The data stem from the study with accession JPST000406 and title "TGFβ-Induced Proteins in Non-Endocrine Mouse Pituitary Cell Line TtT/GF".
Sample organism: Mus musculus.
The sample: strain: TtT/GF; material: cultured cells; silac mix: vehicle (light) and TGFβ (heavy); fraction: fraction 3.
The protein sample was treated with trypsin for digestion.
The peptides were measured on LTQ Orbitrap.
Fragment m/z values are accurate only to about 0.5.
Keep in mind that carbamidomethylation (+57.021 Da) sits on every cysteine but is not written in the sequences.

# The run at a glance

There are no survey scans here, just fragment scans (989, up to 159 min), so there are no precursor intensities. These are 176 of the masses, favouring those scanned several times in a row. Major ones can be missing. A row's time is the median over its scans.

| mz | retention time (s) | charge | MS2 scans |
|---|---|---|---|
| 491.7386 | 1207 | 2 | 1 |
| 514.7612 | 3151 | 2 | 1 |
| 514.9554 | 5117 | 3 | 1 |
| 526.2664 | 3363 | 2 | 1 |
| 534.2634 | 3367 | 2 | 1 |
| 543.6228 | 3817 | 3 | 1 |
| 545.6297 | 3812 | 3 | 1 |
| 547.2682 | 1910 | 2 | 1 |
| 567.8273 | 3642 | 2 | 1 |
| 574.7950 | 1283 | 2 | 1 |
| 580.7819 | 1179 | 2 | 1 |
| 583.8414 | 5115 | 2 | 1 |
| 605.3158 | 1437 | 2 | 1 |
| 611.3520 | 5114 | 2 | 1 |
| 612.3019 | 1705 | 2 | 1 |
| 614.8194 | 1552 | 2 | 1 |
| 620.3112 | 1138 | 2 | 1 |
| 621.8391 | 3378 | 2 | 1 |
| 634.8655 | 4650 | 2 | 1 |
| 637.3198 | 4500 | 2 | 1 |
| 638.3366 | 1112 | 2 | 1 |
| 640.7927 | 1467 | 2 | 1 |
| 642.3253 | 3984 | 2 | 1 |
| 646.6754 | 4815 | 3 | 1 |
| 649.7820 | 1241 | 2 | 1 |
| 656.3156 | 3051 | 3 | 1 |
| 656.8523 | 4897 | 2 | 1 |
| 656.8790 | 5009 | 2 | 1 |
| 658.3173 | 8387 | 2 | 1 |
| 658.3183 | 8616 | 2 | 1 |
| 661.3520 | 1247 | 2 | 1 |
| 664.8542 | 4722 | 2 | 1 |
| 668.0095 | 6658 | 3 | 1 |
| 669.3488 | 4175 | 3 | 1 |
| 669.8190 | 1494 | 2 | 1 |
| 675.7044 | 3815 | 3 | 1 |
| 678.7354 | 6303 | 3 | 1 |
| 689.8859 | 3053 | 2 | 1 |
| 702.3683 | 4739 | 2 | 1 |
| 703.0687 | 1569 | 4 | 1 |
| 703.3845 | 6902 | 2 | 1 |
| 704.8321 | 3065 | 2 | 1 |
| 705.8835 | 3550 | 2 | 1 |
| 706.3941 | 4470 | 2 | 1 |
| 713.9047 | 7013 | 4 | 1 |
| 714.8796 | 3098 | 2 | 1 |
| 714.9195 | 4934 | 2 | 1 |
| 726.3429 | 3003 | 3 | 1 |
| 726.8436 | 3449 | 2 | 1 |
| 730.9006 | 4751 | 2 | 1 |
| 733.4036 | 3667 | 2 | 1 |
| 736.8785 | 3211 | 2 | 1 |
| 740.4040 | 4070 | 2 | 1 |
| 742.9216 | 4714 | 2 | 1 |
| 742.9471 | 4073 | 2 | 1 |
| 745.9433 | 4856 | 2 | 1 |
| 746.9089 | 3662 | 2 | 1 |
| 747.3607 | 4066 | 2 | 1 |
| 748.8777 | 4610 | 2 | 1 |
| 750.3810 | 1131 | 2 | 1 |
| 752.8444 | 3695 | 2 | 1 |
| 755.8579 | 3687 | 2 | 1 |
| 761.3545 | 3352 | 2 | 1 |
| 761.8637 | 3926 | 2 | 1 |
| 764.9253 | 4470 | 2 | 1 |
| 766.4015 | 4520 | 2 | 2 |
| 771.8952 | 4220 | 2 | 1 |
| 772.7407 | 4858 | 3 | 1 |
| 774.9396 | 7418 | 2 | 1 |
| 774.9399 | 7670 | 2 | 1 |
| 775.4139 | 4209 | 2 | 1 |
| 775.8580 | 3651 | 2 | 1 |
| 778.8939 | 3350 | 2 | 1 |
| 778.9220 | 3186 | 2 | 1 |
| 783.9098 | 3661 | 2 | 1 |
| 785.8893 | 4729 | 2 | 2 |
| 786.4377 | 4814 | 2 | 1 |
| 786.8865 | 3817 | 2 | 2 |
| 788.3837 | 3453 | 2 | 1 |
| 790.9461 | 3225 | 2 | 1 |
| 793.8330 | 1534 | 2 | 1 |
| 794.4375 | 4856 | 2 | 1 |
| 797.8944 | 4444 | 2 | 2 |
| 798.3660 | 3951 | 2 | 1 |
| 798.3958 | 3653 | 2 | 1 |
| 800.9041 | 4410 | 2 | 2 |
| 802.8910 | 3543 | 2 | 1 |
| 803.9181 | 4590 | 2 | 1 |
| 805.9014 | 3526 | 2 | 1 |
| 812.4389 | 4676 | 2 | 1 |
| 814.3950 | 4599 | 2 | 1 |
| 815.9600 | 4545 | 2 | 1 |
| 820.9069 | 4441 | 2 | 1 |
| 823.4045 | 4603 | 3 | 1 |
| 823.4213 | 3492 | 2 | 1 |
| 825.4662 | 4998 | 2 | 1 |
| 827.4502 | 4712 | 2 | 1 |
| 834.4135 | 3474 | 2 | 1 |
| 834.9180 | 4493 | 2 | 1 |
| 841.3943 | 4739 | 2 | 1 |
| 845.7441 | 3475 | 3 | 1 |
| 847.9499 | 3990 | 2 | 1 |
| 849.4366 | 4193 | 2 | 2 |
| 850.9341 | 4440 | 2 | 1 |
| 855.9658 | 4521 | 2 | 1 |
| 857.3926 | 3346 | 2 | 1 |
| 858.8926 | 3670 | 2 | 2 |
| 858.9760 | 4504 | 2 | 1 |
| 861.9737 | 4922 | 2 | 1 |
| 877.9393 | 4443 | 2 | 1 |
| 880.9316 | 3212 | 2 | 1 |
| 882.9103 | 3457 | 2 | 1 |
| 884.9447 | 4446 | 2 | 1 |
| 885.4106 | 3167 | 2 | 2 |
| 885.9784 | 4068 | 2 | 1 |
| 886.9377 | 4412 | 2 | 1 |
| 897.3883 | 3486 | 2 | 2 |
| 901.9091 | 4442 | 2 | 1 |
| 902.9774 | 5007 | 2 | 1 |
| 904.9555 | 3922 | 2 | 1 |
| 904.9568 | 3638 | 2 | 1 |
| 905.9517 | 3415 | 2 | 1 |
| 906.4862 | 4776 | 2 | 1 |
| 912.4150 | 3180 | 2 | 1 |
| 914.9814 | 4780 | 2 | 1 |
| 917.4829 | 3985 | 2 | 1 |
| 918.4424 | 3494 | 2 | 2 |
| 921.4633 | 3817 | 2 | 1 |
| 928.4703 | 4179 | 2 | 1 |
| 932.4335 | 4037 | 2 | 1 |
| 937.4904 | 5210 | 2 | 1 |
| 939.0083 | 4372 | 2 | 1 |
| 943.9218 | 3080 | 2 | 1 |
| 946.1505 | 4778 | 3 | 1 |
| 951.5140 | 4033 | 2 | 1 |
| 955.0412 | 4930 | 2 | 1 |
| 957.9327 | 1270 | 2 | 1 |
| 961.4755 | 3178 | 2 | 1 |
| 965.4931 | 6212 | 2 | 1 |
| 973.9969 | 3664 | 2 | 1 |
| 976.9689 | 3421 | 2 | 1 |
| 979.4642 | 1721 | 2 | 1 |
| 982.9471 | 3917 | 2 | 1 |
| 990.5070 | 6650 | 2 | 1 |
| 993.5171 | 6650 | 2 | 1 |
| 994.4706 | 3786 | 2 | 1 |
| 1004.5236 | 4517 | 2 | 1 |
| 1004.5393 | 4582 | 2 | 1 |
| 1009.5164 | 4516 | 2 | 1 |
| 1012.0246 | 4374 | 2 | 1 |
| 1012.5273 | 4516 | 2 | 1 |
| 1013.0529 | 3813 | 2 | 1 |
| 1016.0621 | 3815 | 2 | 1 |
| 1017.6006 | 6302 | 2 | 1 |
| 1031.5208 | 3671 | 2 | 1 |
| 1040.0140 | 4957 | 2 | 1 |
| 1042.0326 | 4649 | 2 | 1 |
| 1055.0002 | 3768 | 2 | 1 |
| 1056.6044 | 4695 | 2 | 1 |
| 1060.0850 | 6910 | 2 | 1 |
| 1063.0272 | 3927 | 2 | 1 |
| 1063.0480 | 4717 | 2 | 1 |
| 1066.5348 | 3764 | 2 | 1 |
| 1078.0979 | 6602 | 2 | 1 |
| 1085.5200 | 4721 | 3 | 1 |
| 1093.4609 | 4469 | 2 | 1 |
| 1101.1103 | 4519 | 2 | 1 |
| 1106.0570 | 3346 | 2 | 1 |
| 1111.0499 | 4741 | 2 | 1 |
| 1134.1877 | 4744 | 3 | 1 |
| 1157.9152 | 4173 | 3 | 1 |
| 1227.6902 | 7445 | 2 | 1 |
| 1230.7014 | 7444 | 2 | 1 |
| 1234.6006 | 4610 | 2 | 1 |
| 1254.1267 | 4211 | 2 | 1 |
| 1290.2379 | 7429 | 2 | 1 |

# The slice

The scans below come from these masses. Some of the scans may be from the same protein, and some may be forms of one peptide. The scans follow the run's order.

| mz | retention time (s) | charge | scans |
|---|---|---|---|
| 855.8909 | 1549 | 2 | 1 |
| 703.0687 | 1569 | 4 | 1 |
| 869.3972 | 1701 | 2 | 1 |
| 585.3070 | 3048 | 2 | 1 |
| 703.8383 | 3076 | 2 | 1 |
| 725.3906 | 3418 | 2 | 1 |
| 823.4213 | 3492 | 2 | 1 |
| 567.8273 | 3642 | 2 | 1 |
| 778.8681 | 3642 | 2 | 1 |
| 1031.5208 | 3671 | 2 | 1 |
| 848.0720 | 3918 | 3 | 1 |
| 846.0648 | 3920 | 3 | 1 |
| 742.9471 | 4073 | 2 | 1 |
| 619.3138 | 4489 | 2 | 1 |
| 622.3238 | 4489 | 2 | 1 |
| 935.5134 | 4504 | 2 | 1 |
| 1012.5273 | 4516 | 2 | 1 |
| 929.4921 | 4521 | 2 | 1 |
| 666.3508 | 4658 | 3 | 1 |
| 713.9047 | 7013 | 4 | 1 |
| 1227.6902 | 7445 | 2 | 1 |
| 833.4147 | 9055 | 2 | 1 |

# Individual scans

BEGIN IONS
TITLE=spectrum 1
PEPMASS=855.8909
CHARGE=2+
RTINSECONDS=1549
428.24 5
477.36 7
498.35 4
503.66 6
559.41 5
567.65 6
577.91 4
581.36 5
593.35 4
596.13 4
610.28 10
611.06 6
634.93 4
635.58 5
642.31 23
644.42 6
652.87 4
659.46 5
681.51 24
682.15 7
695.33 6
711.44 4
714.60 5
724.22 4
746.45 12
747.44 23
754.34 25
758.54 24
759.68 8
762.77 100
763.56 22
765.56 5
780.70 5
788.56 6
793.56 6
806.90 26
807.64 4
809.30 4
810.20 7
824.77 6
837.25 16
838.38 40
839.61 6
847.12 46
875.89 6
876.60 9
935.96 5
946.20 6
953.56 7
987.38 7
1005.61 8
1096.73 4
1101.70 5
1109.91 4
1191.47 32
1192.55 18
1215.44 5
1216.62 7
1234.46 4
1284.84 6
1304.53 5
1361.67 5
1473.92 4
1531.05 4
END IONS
Assignment: VSYGIGEEEHDQEGR[Label:13C(6)]
Conf.: 0.99
Source protein: DNA repair nuclease/redox regulator APEX1 (Apex1, P28352)
Ion assignments: 762.77 = y13++, 847.12 = precursor-H2O++, 1191.47 = y10, 681.51 = y12++, 747.44 = y6, 1192.55 = y10 13C, 610.28 = y5, 876.60 = y7, 1005.61 = y8, 1216.62 = b11, 477.36 = y4-H2O, 559.41 = b6-H2O, 1361.67 = y12, 1304.53 = y11, 1101.70 = b10, 593.35 = y5-NH3, 652.87 = y11++

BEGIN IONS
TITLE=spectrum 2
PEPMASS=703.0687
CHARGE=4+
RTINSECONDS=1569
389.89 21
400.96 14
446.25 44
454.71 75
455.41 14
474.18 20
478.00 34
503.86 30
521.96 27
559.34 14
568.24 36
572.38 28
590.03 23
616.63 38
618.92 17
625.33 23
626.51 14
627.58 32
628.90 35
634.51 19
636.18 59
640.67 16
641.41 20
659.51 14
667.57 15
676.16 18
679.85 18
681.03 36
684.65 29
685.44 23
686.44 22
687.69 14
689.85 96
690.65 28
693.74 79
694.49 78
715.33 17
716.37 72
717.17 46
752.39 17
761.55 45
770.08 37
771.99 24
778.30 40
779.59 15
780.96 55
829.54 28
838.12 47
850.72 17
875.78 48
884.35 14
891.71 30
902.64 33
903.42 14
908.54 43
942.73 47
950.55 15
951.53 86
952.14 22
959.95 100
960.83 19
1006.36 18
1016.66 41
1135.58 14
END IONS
Assignment: R[Label:13C(6)]PDGEGCIDENECQTK[Label:13C(6)]PGICENGR[Label:13C(6)]
Conf.: 0.99
Source protein: Fibrillin-1 (Fbn1, Q61554)
Ion assignments: 959.95 = y16++, 689.85 = b12++, 951.53 = b16++, 716.37 = y12++, 780.96 = y13++, 838.12 = y14++, 446.25 = b8++, 908.54 = y8, 1016.66 = y17++, 778.30 = b7, 770.08 = b13++, 568.24 = b10++, 478.00 = y12+++, 902.64 = y15++, 503.86 = b9++, 572.38 = y10++, 521.96 = y9++, 625.33 = b11++, 389.89 = b7++, 641.41 = y5, 1006.36 = b9, 884.35 = b15++, 1135.58 = b10

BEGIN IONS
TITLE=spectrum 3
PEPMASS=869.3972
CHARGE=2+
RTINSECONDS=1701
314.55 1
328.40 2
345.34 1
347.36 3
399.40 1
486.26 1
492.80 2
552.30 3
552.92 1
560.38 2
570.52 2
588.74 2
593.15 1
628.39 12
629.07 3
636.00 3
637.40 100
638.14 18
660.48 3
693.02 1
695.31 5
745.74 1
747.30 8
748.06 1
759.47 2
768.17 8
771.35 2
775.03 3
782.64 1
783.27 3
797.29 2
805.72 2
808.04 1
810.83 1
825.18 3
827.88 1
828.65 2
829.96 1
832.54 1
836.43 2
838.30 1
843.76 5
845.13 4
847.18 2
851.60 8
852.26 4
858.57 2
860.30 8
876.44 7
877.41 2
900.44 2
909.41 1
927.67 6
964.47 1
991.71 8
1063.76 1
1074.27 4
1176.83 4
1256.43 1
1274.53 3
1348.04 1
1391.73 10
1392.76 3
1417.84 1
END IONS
Assignment: SDFDPGQDTYQHPPK[Label:13C(6)]
Conf.: 0.99
Source protein: Aconitate hydratase, mitochondrial (Aco2, Q99KI0)
Ion assignments: 637.40 = y11++, 628.39 = y11-H2O++, 1391.73 = b12, 747.30 = b7, 860.30 = precursor-H2O++, 991.71 = y8, 876.44 = y7, 1176.83 = y10, 1392.76 = b12 13C, 347.36 = y3, 759.47 = y13-H2O++, 877.41 = y7 13C

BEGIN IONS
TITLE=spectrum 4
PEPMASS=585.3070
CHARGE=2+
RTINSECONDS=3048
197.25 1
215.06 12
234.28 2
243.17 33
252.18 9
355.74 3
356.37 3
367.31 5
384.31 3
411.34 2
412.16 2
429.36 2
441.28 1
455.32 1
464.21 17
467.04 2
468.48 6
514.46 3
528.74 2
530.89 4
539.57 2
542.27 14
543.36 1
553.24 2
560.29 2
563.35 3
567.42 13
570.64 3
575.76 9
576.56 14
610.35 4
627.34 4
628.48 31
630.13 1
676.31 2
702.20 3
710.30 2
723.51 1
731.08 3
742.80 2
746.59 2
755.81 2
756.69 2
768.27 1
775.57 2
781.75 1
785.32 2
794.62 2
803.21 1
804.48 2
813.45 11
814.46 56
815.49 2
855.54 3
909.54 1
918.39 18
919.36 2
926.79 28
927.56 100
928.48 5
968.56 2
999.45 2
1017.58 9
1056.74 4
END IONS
Assignment: LELWCTDVK[Label:13C(6)]
Conf.: 0.90
Source protein: 26S proteasome non-ATPase regulatory subunit 13 (Psmd13, Q9WVJ2)
Ion assignments: 927.56 = y7, 814.46 = y6, 243.17 = b2, 628.48 = y5, 918.39 = b7, 464.21 = y7++, 576.56 = precursor-H2O++, 542.27 = b4, 215.06 = a2, 252.18 = y2, 1017.58 = b8, 468.48 = y4, 928.48 = y7 13C, 367.31 = y3, 610.35 = y5-H2O, 1056.74 = y8, 356.37 = b3, 514.46 = a4, 999.45 = b8-H2O, 528.74 = y8++, 919.36 = b7 13C, 815.49 = y6 13C, 543.36 = b4 13C

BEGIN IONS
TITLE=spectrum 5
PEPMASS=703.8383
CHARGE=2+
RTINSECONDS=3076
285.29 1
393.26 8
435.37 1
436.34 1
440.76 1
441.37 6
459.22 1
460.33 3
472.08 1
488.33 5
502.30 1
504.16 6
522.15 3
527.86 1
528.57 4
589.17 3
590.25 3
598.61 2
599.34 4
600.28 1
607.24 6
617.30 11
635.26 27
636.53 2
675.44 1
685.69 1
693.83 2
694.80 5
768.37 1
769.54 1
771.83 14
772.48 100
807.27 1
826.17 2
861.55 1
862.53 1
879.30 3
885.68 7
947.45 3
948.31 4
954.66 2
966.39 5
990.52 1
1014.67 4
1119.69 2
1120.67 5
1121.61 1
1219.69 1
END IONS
Assignment: YGGDEIPFSPYR[Label:13C(6)]
Conf.: 0.99
Source protein: Filamin-A (Flna, Q8BTM8)
Ion assignments: 772.48 = y6, 635.26 = b6, 617.30 = b6-H2O, 393.26 = b4, 885.68 = y7, 441.37 = y3, 504.16 = b5-H2O, 966.39 = b9, 528.57 = y4, 948.31 = b9-H2O, 1014.67 = y8, 522.15 = b5, 879.30 = b8

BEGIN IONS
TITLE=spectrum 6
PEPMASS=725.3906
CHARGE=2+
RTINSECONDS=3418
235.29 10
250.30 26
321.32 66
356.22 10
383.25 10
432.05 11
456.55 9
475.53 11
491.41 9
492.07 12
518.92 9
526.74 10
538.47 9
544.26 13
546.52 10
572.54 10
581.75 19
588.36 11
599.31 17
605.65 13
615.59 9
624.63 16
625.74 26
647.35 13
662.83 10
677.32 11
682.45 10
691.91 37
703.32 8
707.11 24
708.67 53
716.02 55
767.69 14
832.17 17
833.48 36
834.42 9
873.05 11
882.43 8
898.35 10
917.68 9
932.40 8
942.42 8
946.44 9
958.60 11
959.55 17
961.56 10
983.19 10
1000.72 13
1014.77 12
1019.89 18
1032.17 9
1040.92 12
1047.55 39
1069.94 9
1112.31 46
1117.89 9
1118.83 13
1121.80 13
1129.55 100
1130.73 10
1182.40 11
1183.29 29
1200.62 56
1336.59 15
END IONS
Assignment: ISMADVDLNVAAPK[Label:13C(6)]
Conf.: 0.99
Source protein: AHNAK nucleoprotein (Ahnak, E9Q616)
Ion assignments: 1129.55 = b11, 321.32 = y3, 1200.62 = b12, 716.02 = precursor-H2O++, 1047.55 = y10, 833.48 = y8, 250.30 = y2, 959.55 = b9, 599.31 = b6-H2O, 1336.59 = y13, 605.65 = y6, 1118.83 = y11, 588.36 = y6-NH3, 1130.73 = b11 13C, 834.42 = y8 13C, 491.41 = y5, 932.40 = y9, 942.42 = b9-NH3

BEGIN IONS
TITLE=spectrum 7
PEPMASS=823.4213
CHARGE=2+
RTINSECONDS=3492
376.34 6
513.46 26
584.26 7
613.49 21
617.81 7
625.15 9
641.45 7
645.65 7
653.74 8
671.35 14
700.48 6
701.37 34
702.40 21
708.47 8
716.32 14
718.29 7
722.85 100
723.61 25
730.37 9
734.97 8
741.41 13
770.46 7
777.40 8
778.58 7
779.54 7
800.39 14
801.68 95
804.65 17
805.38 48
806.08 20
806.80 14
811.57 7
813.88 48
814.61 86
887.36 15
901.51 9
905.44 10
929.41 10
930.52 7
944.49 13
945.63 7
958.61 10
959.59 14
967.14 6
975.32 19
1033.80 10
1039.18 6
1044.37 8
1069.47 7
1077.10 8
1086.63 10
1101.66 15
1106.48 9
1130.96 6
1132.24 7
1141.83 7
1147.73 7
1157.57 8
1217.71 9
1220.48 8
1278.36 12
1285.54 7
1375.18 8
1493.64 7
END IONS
Assignment: VDTILEFSQNMNTK[Label:13C(6)]
Conf.: 0.90
Source protein: Exportin-1 (Xpo1, Q6P5F9)
Ion assignments: 814.61 = precursor-H2O++, 613.49 = y5, 975.32 = y8, 887.36 = b8-H2O, 671.35 = b6, 800.39 = b7-H2O, 716.32 = y12++, 741.41 = y6, 1278.36 = b11, 905.44 = b8, 1217.71 = y10, 1493.64 = b13, 1147.73 = b10

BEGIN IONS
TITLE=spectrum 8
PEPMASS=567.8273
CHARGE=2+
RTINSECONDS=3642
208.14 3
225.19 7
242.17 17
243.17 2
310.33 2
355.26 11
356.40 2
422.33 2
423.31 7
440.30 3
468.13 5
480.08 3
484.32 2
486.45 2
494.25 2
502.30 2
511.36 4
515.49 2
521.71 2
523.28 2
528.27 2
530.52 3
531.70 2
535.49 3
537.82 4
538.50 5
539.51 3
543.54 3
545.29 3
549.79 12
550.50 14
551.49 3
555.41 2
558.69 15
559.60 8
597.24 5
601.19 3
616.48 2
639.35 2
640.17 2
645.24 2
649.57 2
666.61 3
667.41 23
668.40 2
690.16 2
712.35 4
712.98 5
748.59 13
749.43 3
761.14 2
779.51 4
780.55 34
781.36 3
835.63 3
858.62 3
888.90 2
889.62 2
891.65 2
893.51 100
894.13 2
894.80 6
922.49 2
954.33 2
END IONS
Assignment: LQLLEDLER[Label:13C(6)]
Conf.: 0.99
Source protein: Laminin subunit beta-1 (Lamb1, P02469)
Ion assignments: 893.51 = y7, 780.55 = y6, 667.41 = y5, 242.17 = b2, 558.69 = precursor-H2O++, 355.26 = b3, 423.31 = y3, 225.19 = b2-NH3, 597.24 = b5, 712.35 = b6, 781.36 = y6 13C, 440.30 = a4, 668.40 = y5 13C, 356.40 = b3 13C

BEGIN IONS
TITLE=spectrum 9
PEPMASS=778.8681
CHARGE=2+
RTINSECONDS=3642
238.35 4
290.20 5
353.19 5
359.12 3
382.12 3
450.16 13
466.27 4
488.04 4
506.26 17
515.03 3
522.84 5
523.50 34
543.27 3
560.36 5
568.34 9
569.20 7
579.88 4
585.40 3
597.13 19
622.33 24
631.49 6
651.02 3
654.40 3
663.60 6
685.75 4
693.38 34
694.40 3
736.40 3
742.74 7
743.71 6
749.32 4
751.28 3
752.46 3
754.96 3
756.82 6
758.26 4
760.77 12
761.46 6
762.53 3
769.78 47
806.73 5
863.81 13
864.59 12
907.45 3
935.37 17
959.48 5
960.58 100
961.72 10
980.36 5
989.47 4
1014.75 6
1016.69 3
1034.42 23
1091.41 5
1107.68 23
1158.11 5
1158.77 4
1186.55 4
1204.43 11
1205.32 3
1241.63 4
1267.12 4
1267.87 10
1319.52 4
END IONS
Assignment: CECFPGLAVGLDGR[Label:13C(6)]
Conf.: 0.99
Source protein: Fibrillin-1 (Fbn1, Q61554)
Ion assignments: 960.58 = y10, 769.78 = precursor-H2O++, 523.50 = y5, 693.38 = y7, 622.33 = y6, 1107.68 = y11, 1034.42 = b9, 597.13 = b4, 506.26 = y5-NH3, 935.37 = b8, 450.16 = b3, 1204.43 = b11, 1267.87 = y12, 961.72 = y10 13C, 1091.41 = b10, 353.19 = y3, 290.20 = b2, 1186.55 = b11-H2O, 466.27 = y4, 1319.52 = b12, 751.28 = b6, 1205.32 = b11 13C, 694.40 = y7 13C

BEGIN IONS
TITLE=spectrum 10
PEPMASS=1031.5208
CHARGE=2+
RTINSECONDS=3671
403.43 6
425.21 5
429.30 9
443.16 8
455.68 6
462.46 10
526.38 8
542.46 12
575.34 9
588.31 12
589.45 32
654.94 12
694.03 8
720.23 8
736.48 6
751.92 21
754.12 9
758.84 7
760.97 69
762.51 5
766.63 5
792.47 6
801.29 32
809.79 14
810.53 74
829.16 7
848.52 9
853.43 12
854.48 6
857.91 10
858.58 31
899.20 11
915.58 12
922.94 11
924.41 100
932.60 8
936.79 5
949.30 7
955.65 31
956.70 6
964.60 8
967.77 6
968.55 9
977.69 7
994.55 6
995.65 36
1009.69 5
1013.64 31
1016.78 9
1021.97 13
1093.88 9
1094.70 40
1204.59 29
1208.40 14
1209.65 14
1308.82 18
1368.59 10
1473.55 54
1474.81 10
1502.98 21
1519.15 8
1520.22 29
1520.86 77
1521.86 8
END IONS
Assignment: VDIDVPDVDVHGPDWHLK[Label:13C(6)]
Conf.: 0.99
Source protein: AHNAK nucleoprotein (Ahnak, E9Q616)
Ion assignments: 924.41 = y16++, 1520.86 = y13, 810.53 = y14++, 760.97 = y13++, 1473.55 = b14, 1094.70 = y9, 995.65 = y8, 801.29 = y6, 589.45 = y4, 955.65 = b17++, 858.58 = y7, 1204.59 = b11, 1308.82 = y11, 1209.65 = y10, 654.94 = y11++, 853.43 = b8, 915.58 = y16-H2O++, 542.46 = b5, 899.20 = b16++, 968.55 = b9, 1521.86 = y13 13C, 443.16 = b4, 977.69 = y8-H2O, 854.48 = b8 13C, 736.48 = b7-H2O, 403.43 = y3, 425.21 = b4-H2O

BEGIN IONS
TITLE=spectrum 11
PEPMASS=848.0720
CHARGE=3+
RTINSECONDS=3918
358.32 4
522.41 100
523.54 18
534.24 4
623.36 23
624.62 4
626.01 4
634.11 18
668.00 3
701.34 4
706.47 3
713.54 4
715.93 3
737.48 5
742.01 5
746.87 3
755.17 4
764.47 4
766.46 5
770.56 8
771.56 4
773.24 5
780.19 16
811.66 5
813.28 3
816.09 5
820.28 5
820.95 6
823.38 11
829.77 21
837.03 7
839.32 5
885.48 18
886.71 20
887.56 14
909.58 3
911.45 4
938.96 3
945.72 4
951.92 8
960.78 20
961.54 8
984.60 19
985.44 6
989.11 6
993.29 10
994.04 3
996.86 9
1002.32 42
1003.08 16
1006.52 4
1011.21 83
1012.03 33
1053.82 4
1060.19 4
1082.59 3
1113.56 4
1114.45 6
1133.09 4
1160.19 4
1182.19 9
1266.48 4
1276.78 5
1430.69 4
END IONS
Assignment: ITYHPDGPEGQAYEVDFTPPFR[Label:13C(6)]
Conf.: 0.90
Source protein: Lysine--tRNA ligase (Kars1, Q99MN1)
Ion assignments: 522.41 = y4, 1011.21 = b18++, 623.36 = y5, 829.77 = b15++, 960.78 = b17++, 886.71 = b16++, 984.60 = y8, 634.11 = b12++, 523.54 = y4 13C, 885.48 = y7, 780.19 = b14++, 951.92 = b17-H2O++ or b17-NH3++, 770.56 = y6, 985.44 = y8 13C, 1276.78 = y10, 766.46 = b7-H2O, 1113.56 = y9, 771.56 = y6 13C

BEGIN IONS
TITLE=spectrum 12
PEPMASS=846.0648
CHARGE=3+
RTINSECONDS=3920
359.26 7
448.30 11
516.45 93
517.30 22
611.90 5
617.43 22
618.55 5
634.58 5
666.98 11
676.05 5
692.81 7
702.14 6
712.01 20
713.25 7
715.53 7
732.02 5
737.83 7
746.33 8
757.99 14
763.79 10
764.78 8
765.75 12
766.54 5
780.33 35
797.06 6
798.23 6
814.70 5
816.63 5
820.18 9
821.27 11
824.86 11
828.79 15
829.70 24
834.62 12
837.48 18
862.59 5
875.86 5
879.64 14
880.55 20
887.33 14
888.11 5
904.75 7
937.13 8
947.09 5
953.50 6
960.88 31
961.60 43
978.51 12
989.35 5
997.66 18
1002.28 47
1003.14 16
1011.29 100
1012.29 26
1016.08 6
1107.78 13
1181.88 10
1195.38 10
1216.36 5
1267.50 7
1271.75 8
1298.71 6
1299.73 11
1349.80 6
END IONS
Against scan 11, the neutral mass is about 6.02 Da lighter. Shared peaks include that scan's b14++, b15++, b17++ and b18++. Moved by the same mass: scan 11's y4 to 516.45, y5 to 617.43, y7 to 879.64, y8 to 978.51, y9 to 1107.78.
Assignment: ITYHPDGPEGQAYEVDFTPPFR
Conf.: 0.99
Source protein: Lysine--tRNA ligase (Kars1, Q99MN1)
Ion assignments: 1011.29 = b18++, 516.45 = y4, 1002.28 = b18-H2O++, 961.60 = y8-NH3, 780.33 = b14++, 960.88 = b17++, 829.70 = b15++, 517.30 = y4 13C, 617.43 = y5, 828.79 = y14++, 887.33 = b16++, 879.64 = y7, 1107.78 = y9, 978.51 = y8, 1181.88 = b21++, 715.53 = b13++, 618.55 = y5 13C, 862.59 = y7-NH3

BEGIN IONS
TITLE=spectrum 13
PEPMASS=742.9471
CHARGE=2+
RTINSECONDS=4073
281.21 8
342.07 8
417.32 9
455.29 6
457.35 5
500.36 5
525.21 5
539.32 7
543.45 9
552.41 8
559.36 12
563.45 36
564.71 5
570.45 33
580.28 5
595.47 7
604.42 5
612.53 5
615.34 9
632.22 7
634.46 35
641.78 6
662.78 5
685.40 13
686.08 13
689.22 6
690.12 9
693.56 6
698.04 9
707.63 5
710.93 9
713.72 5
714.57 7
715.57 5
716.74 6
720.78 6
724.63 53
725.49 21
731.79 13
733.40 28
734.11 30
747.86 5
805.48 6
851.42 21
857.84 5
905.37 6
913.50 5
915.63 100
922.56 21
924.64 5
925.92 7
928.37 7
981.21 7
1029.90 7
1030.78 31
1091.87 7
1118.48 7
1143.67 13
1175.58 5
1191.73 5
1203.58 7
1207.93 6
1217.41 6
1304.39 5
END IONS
Assignment: VLELDPALAPVVSR[Label:13C(6)]
Conf.: 0.99
Source protein: AH receptor-interacting protein (Aip, O08915)
Ion assignments: 915.63 = y9, 563.45 = y5, 634.46 = y6, 570.45 = b5, 1030.78 = y10, 734.11 = precursor-H2O++, 851.42 = b8, 922.56 = b9, 1143.67 = y11, 552.41 = b5-H2O, 342.07 = b3, 455.29 = b4, 693.56 = y13++

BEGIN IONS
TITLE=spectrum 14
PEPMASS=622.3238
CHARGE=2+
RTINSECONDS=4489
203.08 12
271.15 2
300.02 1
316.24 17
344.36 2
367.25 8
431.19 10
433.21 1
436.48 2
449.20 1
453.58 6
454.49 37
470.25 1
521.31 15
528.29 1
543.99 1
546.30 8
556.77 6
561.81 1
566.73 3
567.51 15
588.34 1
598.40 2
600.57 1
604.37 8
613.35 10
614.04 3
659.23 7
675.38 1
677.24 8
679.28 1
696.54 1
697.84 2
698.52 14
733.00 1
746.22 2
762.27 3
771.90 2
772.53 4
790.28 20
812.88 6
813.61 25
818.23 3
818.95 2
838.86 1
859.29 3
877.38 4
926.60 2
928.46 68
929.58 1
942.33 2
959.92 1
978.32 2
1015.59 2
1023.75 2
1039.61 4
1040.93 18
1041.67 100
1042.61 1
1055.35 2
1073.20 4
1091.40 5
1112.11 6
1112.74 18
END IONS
Assignment: MALDDMISTLK[Label:13C(6)]
Conf.: 0.99
Source protein: T-complex protein 1 subunit gamma (Cct3, P80318)
Ion assignments: 1041.67 = y9, 928.46 = y8, 454.49 = y4, 813.61 = y7, 790.28 = b7, 1112.74 = y10, 316.24 = b3, 567.51 = y5, 521.31 = y9++, 698.52 = y6, 203.08 = b2, 613.35 = precursor-H2O++, 431.19 = b4, 677.24 = b6, 367.25 = y3, 546.30 = b5, 659.23 = b6-H2O, 556.77 = y10++, 1091.40 = b10, 772.53 = b7-H2O, 877.38 = b8, 859.29 = b8-H2O, 978.32 = b9, 1023.75 = y9-H2O, 929.58 = y8 13C, 1042.61 = y9 13C

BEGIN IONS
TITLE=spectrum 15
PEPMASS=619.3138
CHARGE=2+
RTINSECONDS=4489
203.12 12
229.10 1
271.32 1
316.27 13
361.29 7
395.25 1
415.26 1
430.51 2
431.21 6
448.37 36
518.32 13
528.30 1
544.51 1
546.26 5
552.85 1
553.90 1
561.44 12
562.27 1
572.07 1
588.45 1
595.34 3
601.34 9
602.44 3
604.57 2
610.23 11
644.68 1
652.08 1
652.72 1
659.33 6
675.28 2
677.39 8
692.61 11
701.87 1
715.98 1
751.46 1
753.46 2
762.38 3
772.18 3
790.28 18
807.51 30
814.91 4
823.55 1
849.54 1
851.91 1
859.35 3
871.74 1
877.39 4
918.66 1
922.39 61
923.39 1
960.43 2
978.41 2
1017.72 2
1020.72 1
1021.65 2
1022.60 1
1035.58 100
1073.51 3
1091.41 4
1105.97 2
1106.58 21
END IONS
Compared with scan 14, this peptide measures about 6.02 Da lighter. Shared peaks include that scan's b2, b3, b4, b5, b6, b7, b8 and b10. Shifted by that mass: that scan's y3 to 361.29, y4 to 448.37, y5 to 561.44, y6 to 692.61, y7 to 807.51.
Assignment: MALDDMISTLK
Conf.: 0.99
Source protein: T-complex protein 1 subunit gamma (Cct3, P80318)
Ion assignments: 1035.58 = y9, 922.39 = y8, 448.37 = y4, 807.51 = y7, 1106.58 = y10, 790.28 = b7, 316.27 = b3, 518.32 = y9++, 561.44 = y5, 203.12 = b2, 692.61 = y6, 610.23 = precursor-H2O++, 677.39 = b6, 361.29 = y3, 431.21 = b4, 659.33 = b6-H2O, 546.26 = b5, 1091.41 = b10, 877.39 = b8, 859.35 = b8-H2O, 1073.51 = b10-H2O, 762.38 = a7, 562.27 = y5 13C, 923.39 = y8 13C

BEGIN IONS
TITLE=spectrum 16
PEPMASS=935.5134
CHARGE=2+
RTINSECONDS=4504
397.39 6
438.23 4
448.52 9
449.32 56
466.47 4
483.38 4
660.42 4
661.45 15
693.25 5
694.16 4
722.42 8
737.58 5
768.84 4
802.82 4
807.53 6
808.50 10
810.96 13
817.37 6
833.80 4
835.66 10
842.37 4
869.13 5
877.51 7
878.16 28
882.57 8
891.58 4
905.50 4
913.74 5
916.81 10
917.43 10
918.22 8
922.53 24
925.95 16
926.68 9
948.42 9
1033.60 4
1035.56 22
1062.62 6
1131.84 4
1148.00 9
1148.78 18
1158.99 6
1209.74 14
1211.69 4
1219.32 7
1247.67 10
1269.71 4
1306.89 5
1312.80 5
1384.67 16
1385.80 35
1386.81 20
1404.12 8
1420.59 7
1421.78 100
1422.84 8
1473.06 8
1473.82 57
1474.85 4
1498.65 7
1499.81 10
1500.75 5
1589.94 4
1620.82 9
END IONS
Assignment: DK[Label:13C(6)]FPEVIINFPDPAQK[Label:13C(6)]
Conf.: 0.99
Source protein: Vigilin (Hdlbp, Q8VDJ3)
Ion assignments: 1421.78 = b12, 1473.82 = y13, 449.32 = y4, 878.16 = y15++, 922.53 = y8, 1035.56 = y9, 1148.78 = y10, 661.45 = y6, 1209.74 = b10, 810.96 = y14++, 808.50 = y7, 1247.67 = y11, 835.66 = b7, 926.68 = precursor-H2O++, 1620.82 = y14, 722.42 = b6, 1422.84 = b12 13C, 1062.62 = b9, 807.53 = a7, 817.37 = b7-H2O, 397.39 = b3, 737.58 = y13++, 1306.89 = b11, 1474.85 = y13 13C, 1589.94 = b14, 905.50 = y8-NH3

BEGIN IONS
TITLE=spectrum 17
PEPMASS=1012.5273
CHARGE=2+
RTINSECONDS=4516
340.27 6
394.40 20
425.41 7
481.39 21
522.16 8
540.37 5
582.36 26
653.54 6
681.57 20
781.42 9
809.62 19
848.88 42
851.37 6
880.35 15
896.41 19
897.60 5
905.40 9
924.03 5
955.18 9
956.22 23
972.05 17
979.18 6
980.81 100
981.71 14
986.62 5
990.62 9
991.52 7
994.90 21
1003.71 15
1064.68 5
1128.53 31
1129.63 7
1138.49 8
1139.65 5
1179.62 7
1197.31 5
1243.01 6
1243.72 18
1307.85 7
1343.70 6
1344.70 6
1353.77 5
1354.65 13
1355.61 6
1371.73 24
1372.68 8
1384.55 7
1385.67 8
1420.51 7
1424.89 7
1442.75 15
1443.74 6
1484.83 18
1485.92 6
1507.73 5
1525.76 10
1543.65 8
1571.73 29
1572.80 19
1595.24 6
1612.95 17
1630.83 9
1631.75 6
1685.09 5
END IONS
Assignment: IPEISIQDM[Oxidation]TAQVTSPSGK[Label:13C(6)]
Conf.: 0.90
Source protein: Filamin-A (Flna, Q8BTM8)
Ion assignments: 1128.53 = y11, 1571.73 = y15, 582.36 = y6, 1371.73 = y13, 956.22 = y18++, 481.39 = y5, 681.57 = y7, 394.40 = y4, 1572.80 = y15 13C, 809.62 = y8, 896.41 = b8, 1243.72 = y12, 1484.83 = y14, 1612.95 = b15-H2O, 1442.75 = b13, 1003.71 = precursor-H2O++, 880.35 = y9, 1354.65 = y13-NH3, 1525.76 = b14-H2O, 781.42 = b7, 1630.83 = b15, 1543.65 = b14, 1372.68 = y13 13C, 425.41 = a4, 1129.63 = y11 13C, 1424.89 = b13-H2O, 1485.92 = y14 13C, 340.27 = b3, 1443.74 = b13 13C, 1344.70 = b12 13C, 1355.61 = y13-NH3 13C, 1343.70 = b12, 653.54 = b6, 1631.75 = b15 13C, 1685.09 = y16, 897.60 = b8 13C, 1353.77 = y13-H2O, 540.37 = b5

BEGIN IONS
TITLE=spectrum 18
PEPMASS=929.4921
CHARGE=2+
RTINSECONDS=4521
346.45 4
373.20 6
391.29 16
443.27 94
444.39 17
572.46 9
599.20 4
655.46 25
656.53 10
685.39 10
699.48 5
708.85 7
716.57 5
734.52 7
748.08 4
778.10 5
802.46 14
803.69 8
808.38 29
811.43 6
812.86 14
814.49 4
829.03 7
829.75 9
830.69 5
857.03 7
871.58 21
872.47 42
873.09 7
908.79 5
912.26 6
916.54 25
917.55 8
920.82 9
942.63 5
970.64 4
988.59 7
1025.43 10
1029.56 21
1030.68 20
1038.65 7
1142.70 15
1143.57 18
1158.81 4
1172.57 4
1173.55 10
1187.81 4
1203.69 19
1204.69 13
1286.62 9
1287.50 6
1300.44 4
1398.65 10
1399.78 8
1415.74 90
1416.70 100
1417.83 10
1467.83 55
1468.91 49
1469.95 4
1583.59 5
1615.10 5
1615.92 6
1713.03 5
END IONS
Assignment: DKFPEVIINFPDPAQK
Conf.: 0.99
Source protein: Vigilin (Hdlbp, Q8VDJ3)
Ion assignments: 1416.70 = b12 13C, 443.27 = y4, 1415.74 = b12, 1467.83 = y13, 1468.91 = y13 13C, 872.47 = y15++, 808.38 = y14++, 655.46 = y6, 916.54 = y8, 1029.56 = y9, 1203.69 = b10, 444.39 = y4 13C, 391.29 = b3, 1142.70 = y10, 802.46 = y7, 1204.69 = b10 13C, 1398.65 = b12-NH3, 656.53 = y6 13C, 920.82 = precursor-H2O++, 1399.78 = b12-NH3 13C, 917.55 = y8 13C, 734.52 = y13++, 1038.65 = b9-H2O, 811.43 = b7-H2O, 373.20 = b3-H2O, 716.57 = b6, 942.63 = b8, 599.20 = b5-H2O

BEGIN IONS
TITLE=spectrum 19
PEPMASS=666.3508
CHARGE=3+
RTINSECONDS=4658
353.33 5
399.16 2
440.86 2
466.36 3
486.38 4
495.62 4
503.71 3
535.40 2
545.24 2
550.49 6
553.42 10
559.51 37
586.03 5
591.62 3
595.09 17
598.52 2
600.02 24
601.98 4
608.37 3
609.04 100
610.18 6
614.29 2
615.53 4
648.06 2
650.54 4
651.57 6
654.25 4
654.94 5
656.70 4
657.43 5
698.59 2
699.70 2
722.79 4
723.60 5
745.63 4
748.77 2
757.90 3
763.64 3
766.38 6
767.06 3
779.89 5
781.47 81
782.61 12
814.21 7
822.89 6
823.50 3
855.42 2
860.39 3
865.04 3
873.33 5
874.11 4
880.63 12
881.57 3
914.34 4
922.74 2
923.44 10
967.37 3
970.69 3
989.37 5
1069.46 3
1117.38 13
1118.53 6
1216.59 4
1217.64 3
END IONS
Assignment: FVDHVFDEQVIDSLTVK[Label:13C(6)]
Conf.: 0.99
Source protein: Dolichyl-diphosphooligosaccharide--protein glycosyltransferase subunit 1 (Rpn1, Q91YQ5)
Ion assignments: 609.04 = b10++, 781.47 = y7, 559.51 = b9++, 600.02 = b10-H2O++, 1117.38 = b9, 782.61 = y7 13C, 880.63 = y8, 553.42 = y5, 923.44 = b16++, 766.38 = b13++, 1118.53 = b9 13C, 353.33 = y3, 989.37 = b8, 1216.59 = b10, 466.36 = y4, 881.57 = y8 13C, 860.39 = b7, 1217.64 = b10 13C, 440.86 = y8++, 535.40 = y5-H2O

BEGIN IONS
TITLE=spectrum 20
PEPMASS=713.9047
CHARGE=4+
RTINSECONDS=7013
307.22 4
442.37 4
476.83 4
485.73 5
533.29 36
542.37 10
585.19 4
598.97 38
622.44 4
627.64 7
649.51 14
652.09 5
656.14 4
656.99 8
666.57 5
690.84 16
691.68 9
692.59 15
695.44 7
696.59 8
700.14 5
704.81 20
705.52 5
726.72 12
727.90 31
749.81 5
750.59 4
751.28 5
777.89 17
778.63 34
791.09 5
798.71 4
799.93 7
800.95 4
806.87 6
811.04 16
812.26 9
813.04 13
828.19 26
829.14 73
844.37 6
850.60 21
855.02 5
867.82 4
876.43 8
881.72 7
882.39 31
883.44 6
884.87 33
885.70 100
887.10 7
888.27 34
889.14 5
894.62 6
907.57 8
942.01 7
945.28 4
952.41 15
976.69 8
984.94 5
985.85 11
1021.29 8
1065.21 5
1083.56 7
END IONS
Assignment: TALLDAAGVASLLTTAEAVVTEIPK[Label:13C(6)]EEK[Label:13C(6)]
Conf.: 0.99
Source protein: 60 kDa heat shock protein, mitochondrial (Hspd1, P63038)
Ion assignments: 829.14 = y15++, 778.63 = y14++, 884.87 = y7, 692.59 = y12++, 649.51 = b14++, 726.72 = b16-H2O++, 985.85 = y8 or y18++, 1021.29 = y19++, 876.43 = b19-H2O++, 700.14 = b15++

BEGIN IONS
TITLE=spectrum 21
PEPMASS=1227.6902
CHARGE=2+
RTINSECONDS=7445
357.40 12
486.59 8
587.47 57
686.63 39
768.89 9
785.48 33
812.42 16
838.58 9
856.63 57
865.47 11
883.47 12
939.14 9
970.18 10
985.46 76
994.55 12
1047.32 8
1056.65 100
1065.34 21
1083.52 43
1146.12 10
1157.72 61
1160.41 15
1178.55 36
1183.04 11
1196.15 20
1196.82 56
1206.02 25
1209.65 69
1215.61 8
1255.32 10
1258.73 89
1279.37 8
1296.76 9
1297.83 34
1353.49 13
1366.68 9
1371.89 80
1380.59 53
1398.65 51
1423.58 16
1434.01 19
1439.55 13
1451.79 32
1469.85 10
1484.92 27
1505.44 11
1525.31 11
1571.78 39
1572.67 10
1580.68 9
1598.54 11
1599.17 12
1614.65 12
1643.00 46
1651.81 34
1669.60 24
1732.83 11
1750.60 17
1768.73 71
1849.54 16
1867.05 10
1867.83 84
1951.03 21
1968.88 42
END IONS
Assignment: TALLDAAGVASLLTTAEAVVTEIPK
Conf.: 0.99
Source protein: 60 kDa heat shock protein, mitochondrial (Hspd1, P63038)
Ion assignments: 1056.65 = y10, 1258.73 = y12, 1371.89 = y13, 985.46 = y9, 1157.72 = y11, 587.47 = y5, 856.63 = y8, 1196.82 = b13, 1398.65 = b15, 1643.00 = y16, 1083.52 = b12, 1571.78 = y15, 686.63 = y6 or y13++, 1297.83 = b14, 785.48 = y7, 1451.79 = b16-H2O, 1484.92 = y14, 1951.03 = b21-H2O, 812.42 = b9, 357.40 = y3, 883.47 = b10, 1599.17 = b17, 865.47 = b10-H2O, 1572.67 = y15 13C, 1469.85 = b16, 838.58 = y8-H2O

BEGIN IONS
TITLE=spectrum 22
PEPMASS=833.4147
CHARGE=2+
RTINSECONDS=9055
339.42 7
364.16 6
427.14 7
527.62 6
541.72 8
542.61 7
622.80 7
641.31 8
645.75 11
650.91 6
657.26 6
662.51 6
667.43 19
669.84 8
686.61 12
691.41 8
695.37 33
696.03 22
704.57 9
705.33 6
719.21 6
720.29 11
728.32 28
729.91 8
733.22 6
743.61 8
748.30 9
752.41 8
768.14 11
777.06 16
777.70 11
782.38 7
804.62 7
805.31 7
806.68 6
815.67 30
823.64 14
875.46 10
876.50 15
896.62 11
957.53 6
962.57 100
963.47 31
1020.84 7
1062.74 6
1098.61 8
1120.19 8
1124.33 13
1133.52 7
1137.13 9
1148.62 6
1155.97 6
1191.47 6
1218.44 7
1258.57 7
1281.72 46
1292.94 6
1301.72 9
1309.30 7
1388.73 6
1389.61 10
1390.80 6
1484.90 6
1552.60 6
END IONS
Assignment: LYGPSSVSFADDFVR[Label:13C(6)]
Conf.: 0.99
Source protein: Serpin H1 (Serpinh1, P19324)
Ion assignments: 962.57 = y8, 695.37 = y13++, 963.47 = y8 13C, 728.32 = y6, 777.06 = y14++, 1124.33 = b11, 768.14 = y14-H2O++, 875.46 = y7, 1389.61 = y13, 704.57 = b7, 427.14 = y3, 1218.44 = y11-NH3, 657.26 = y5, 1552.60 = y14, 1390.80 = y13 13C, 1148.62 = y10

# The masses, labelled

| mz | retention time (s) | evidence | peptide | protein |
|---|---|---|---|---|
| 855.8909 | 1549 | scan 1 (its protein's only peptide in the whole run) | VSYGIGEEEHDQEGR[Label:13C(6)] | Apex1 (rests on one peptide) |
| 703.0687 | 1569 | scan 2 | R[Label:13C(6)]PDGEGCIDENECQTK[Label:13C(6)]PGICENGR[Label:13C(6)] | Fbn1 |
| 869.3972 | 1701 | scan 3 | SDFDPGQDTYQHPPK[Label:13C(6)] | Aco2 |
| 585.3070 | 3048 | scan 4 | LELWCTDVK[Label:13C(6)] | Psmd13 |
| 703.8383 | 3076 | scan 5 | YGGDEIPFSPYR[Label:13C(6)] | Flna |
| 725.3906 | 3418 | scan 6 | ISMADVDLNVAAPK[Label:13C(6)] | Ahnak |
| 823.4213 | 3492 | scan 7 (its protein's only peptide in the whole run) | VDTILEFSQNMNTK[Label:13C(6)] | Xpo1 (rests on one peptide) |
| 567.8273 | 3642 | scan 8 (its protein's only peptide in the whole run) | LQLLEDLER[Label:13C(6)] | Lamb1 (rests on one peptide) |
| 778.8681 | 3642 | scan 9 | CECFPGLAVGLDGR[Label:13C(6)] | Fbn1 |
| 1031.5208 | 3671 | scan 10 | VDIDVPDVDVHGPDWHLK[Label:13C(6)] | Ahnak |
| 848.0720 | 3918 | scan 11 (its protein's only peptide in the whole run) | ITYHPDGPEGQAYEVDFTPPFR[Label:13C(6)] | Kars1 (rests on one peptide) |
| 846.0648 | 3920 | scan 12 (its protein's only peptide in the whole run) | ITYHPDGPEGQAYEVDFTPPFR | Kars1 (rests on one peptide) |
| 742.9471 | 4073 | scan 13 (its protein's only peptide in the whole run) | VLELDPALAPVVSR[Label:13C(6)] | Aip (rests on one peptide) |
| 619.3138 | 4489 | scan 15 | MALDDMISTLK | Cct3 |
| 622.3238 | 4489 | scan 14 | MALDDMISTLK[Label:13C(6)] | Cct3 |
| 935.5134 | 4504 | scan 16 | DK[Label:13C(6)]FPEVIINFPDPAQK[Label:13C(6)] | Hdlbp |
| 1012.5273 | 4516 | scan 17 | IPEISIQDM[Oxidation]TAQVTSPSGK[Label:13C(6)] | Flna |
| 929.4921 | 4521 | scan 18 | DKFPEVIINFPDPAQK | Hdlbp |
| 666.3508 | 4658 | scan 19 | FVDHVFDEQVIDSLTVK[Label:13C(6)] | Rpn1 |
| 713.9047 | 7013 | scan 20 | TALLDAAGVASLLTTAEAVVTEIPK[Label:13C(6)]EEK[Label:13C(6)] | Hspd1 |
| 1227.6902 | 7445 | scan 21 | TALLDAAGVASLLTTAEAVVTEIPK | Hspd1 |
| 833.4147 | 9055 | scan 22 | LYGPSSVSFADDFVR[Label:13C(6)] | Serpinh1 |

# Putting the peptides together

- Scans 2 and 9: 2 peptides of Fibrillin-1 (Fbn1, Q61554). These scans cover residues 639-652 and 2285-2308 of its 2873 residues.
- Scans 5 and 17: 2 peptides of Filamin-A (Flna, Q8BTM8). These scans cover residues 1622-1633 and 2166-2184 of its 2647 residues.
- Scans 6 and 10: 2 peptides of AHNAK nucleoprotein (Ahnak, E9Q616). These scans cover residues 575-588 and 2606-2623 of its 5656 residues.
- Scans 20 and 21: 2 peptides of 60 kDa heat shock protein, mitochondrial (Hspd1, P63038). These scans cover residues 527-554 of its 573 residues.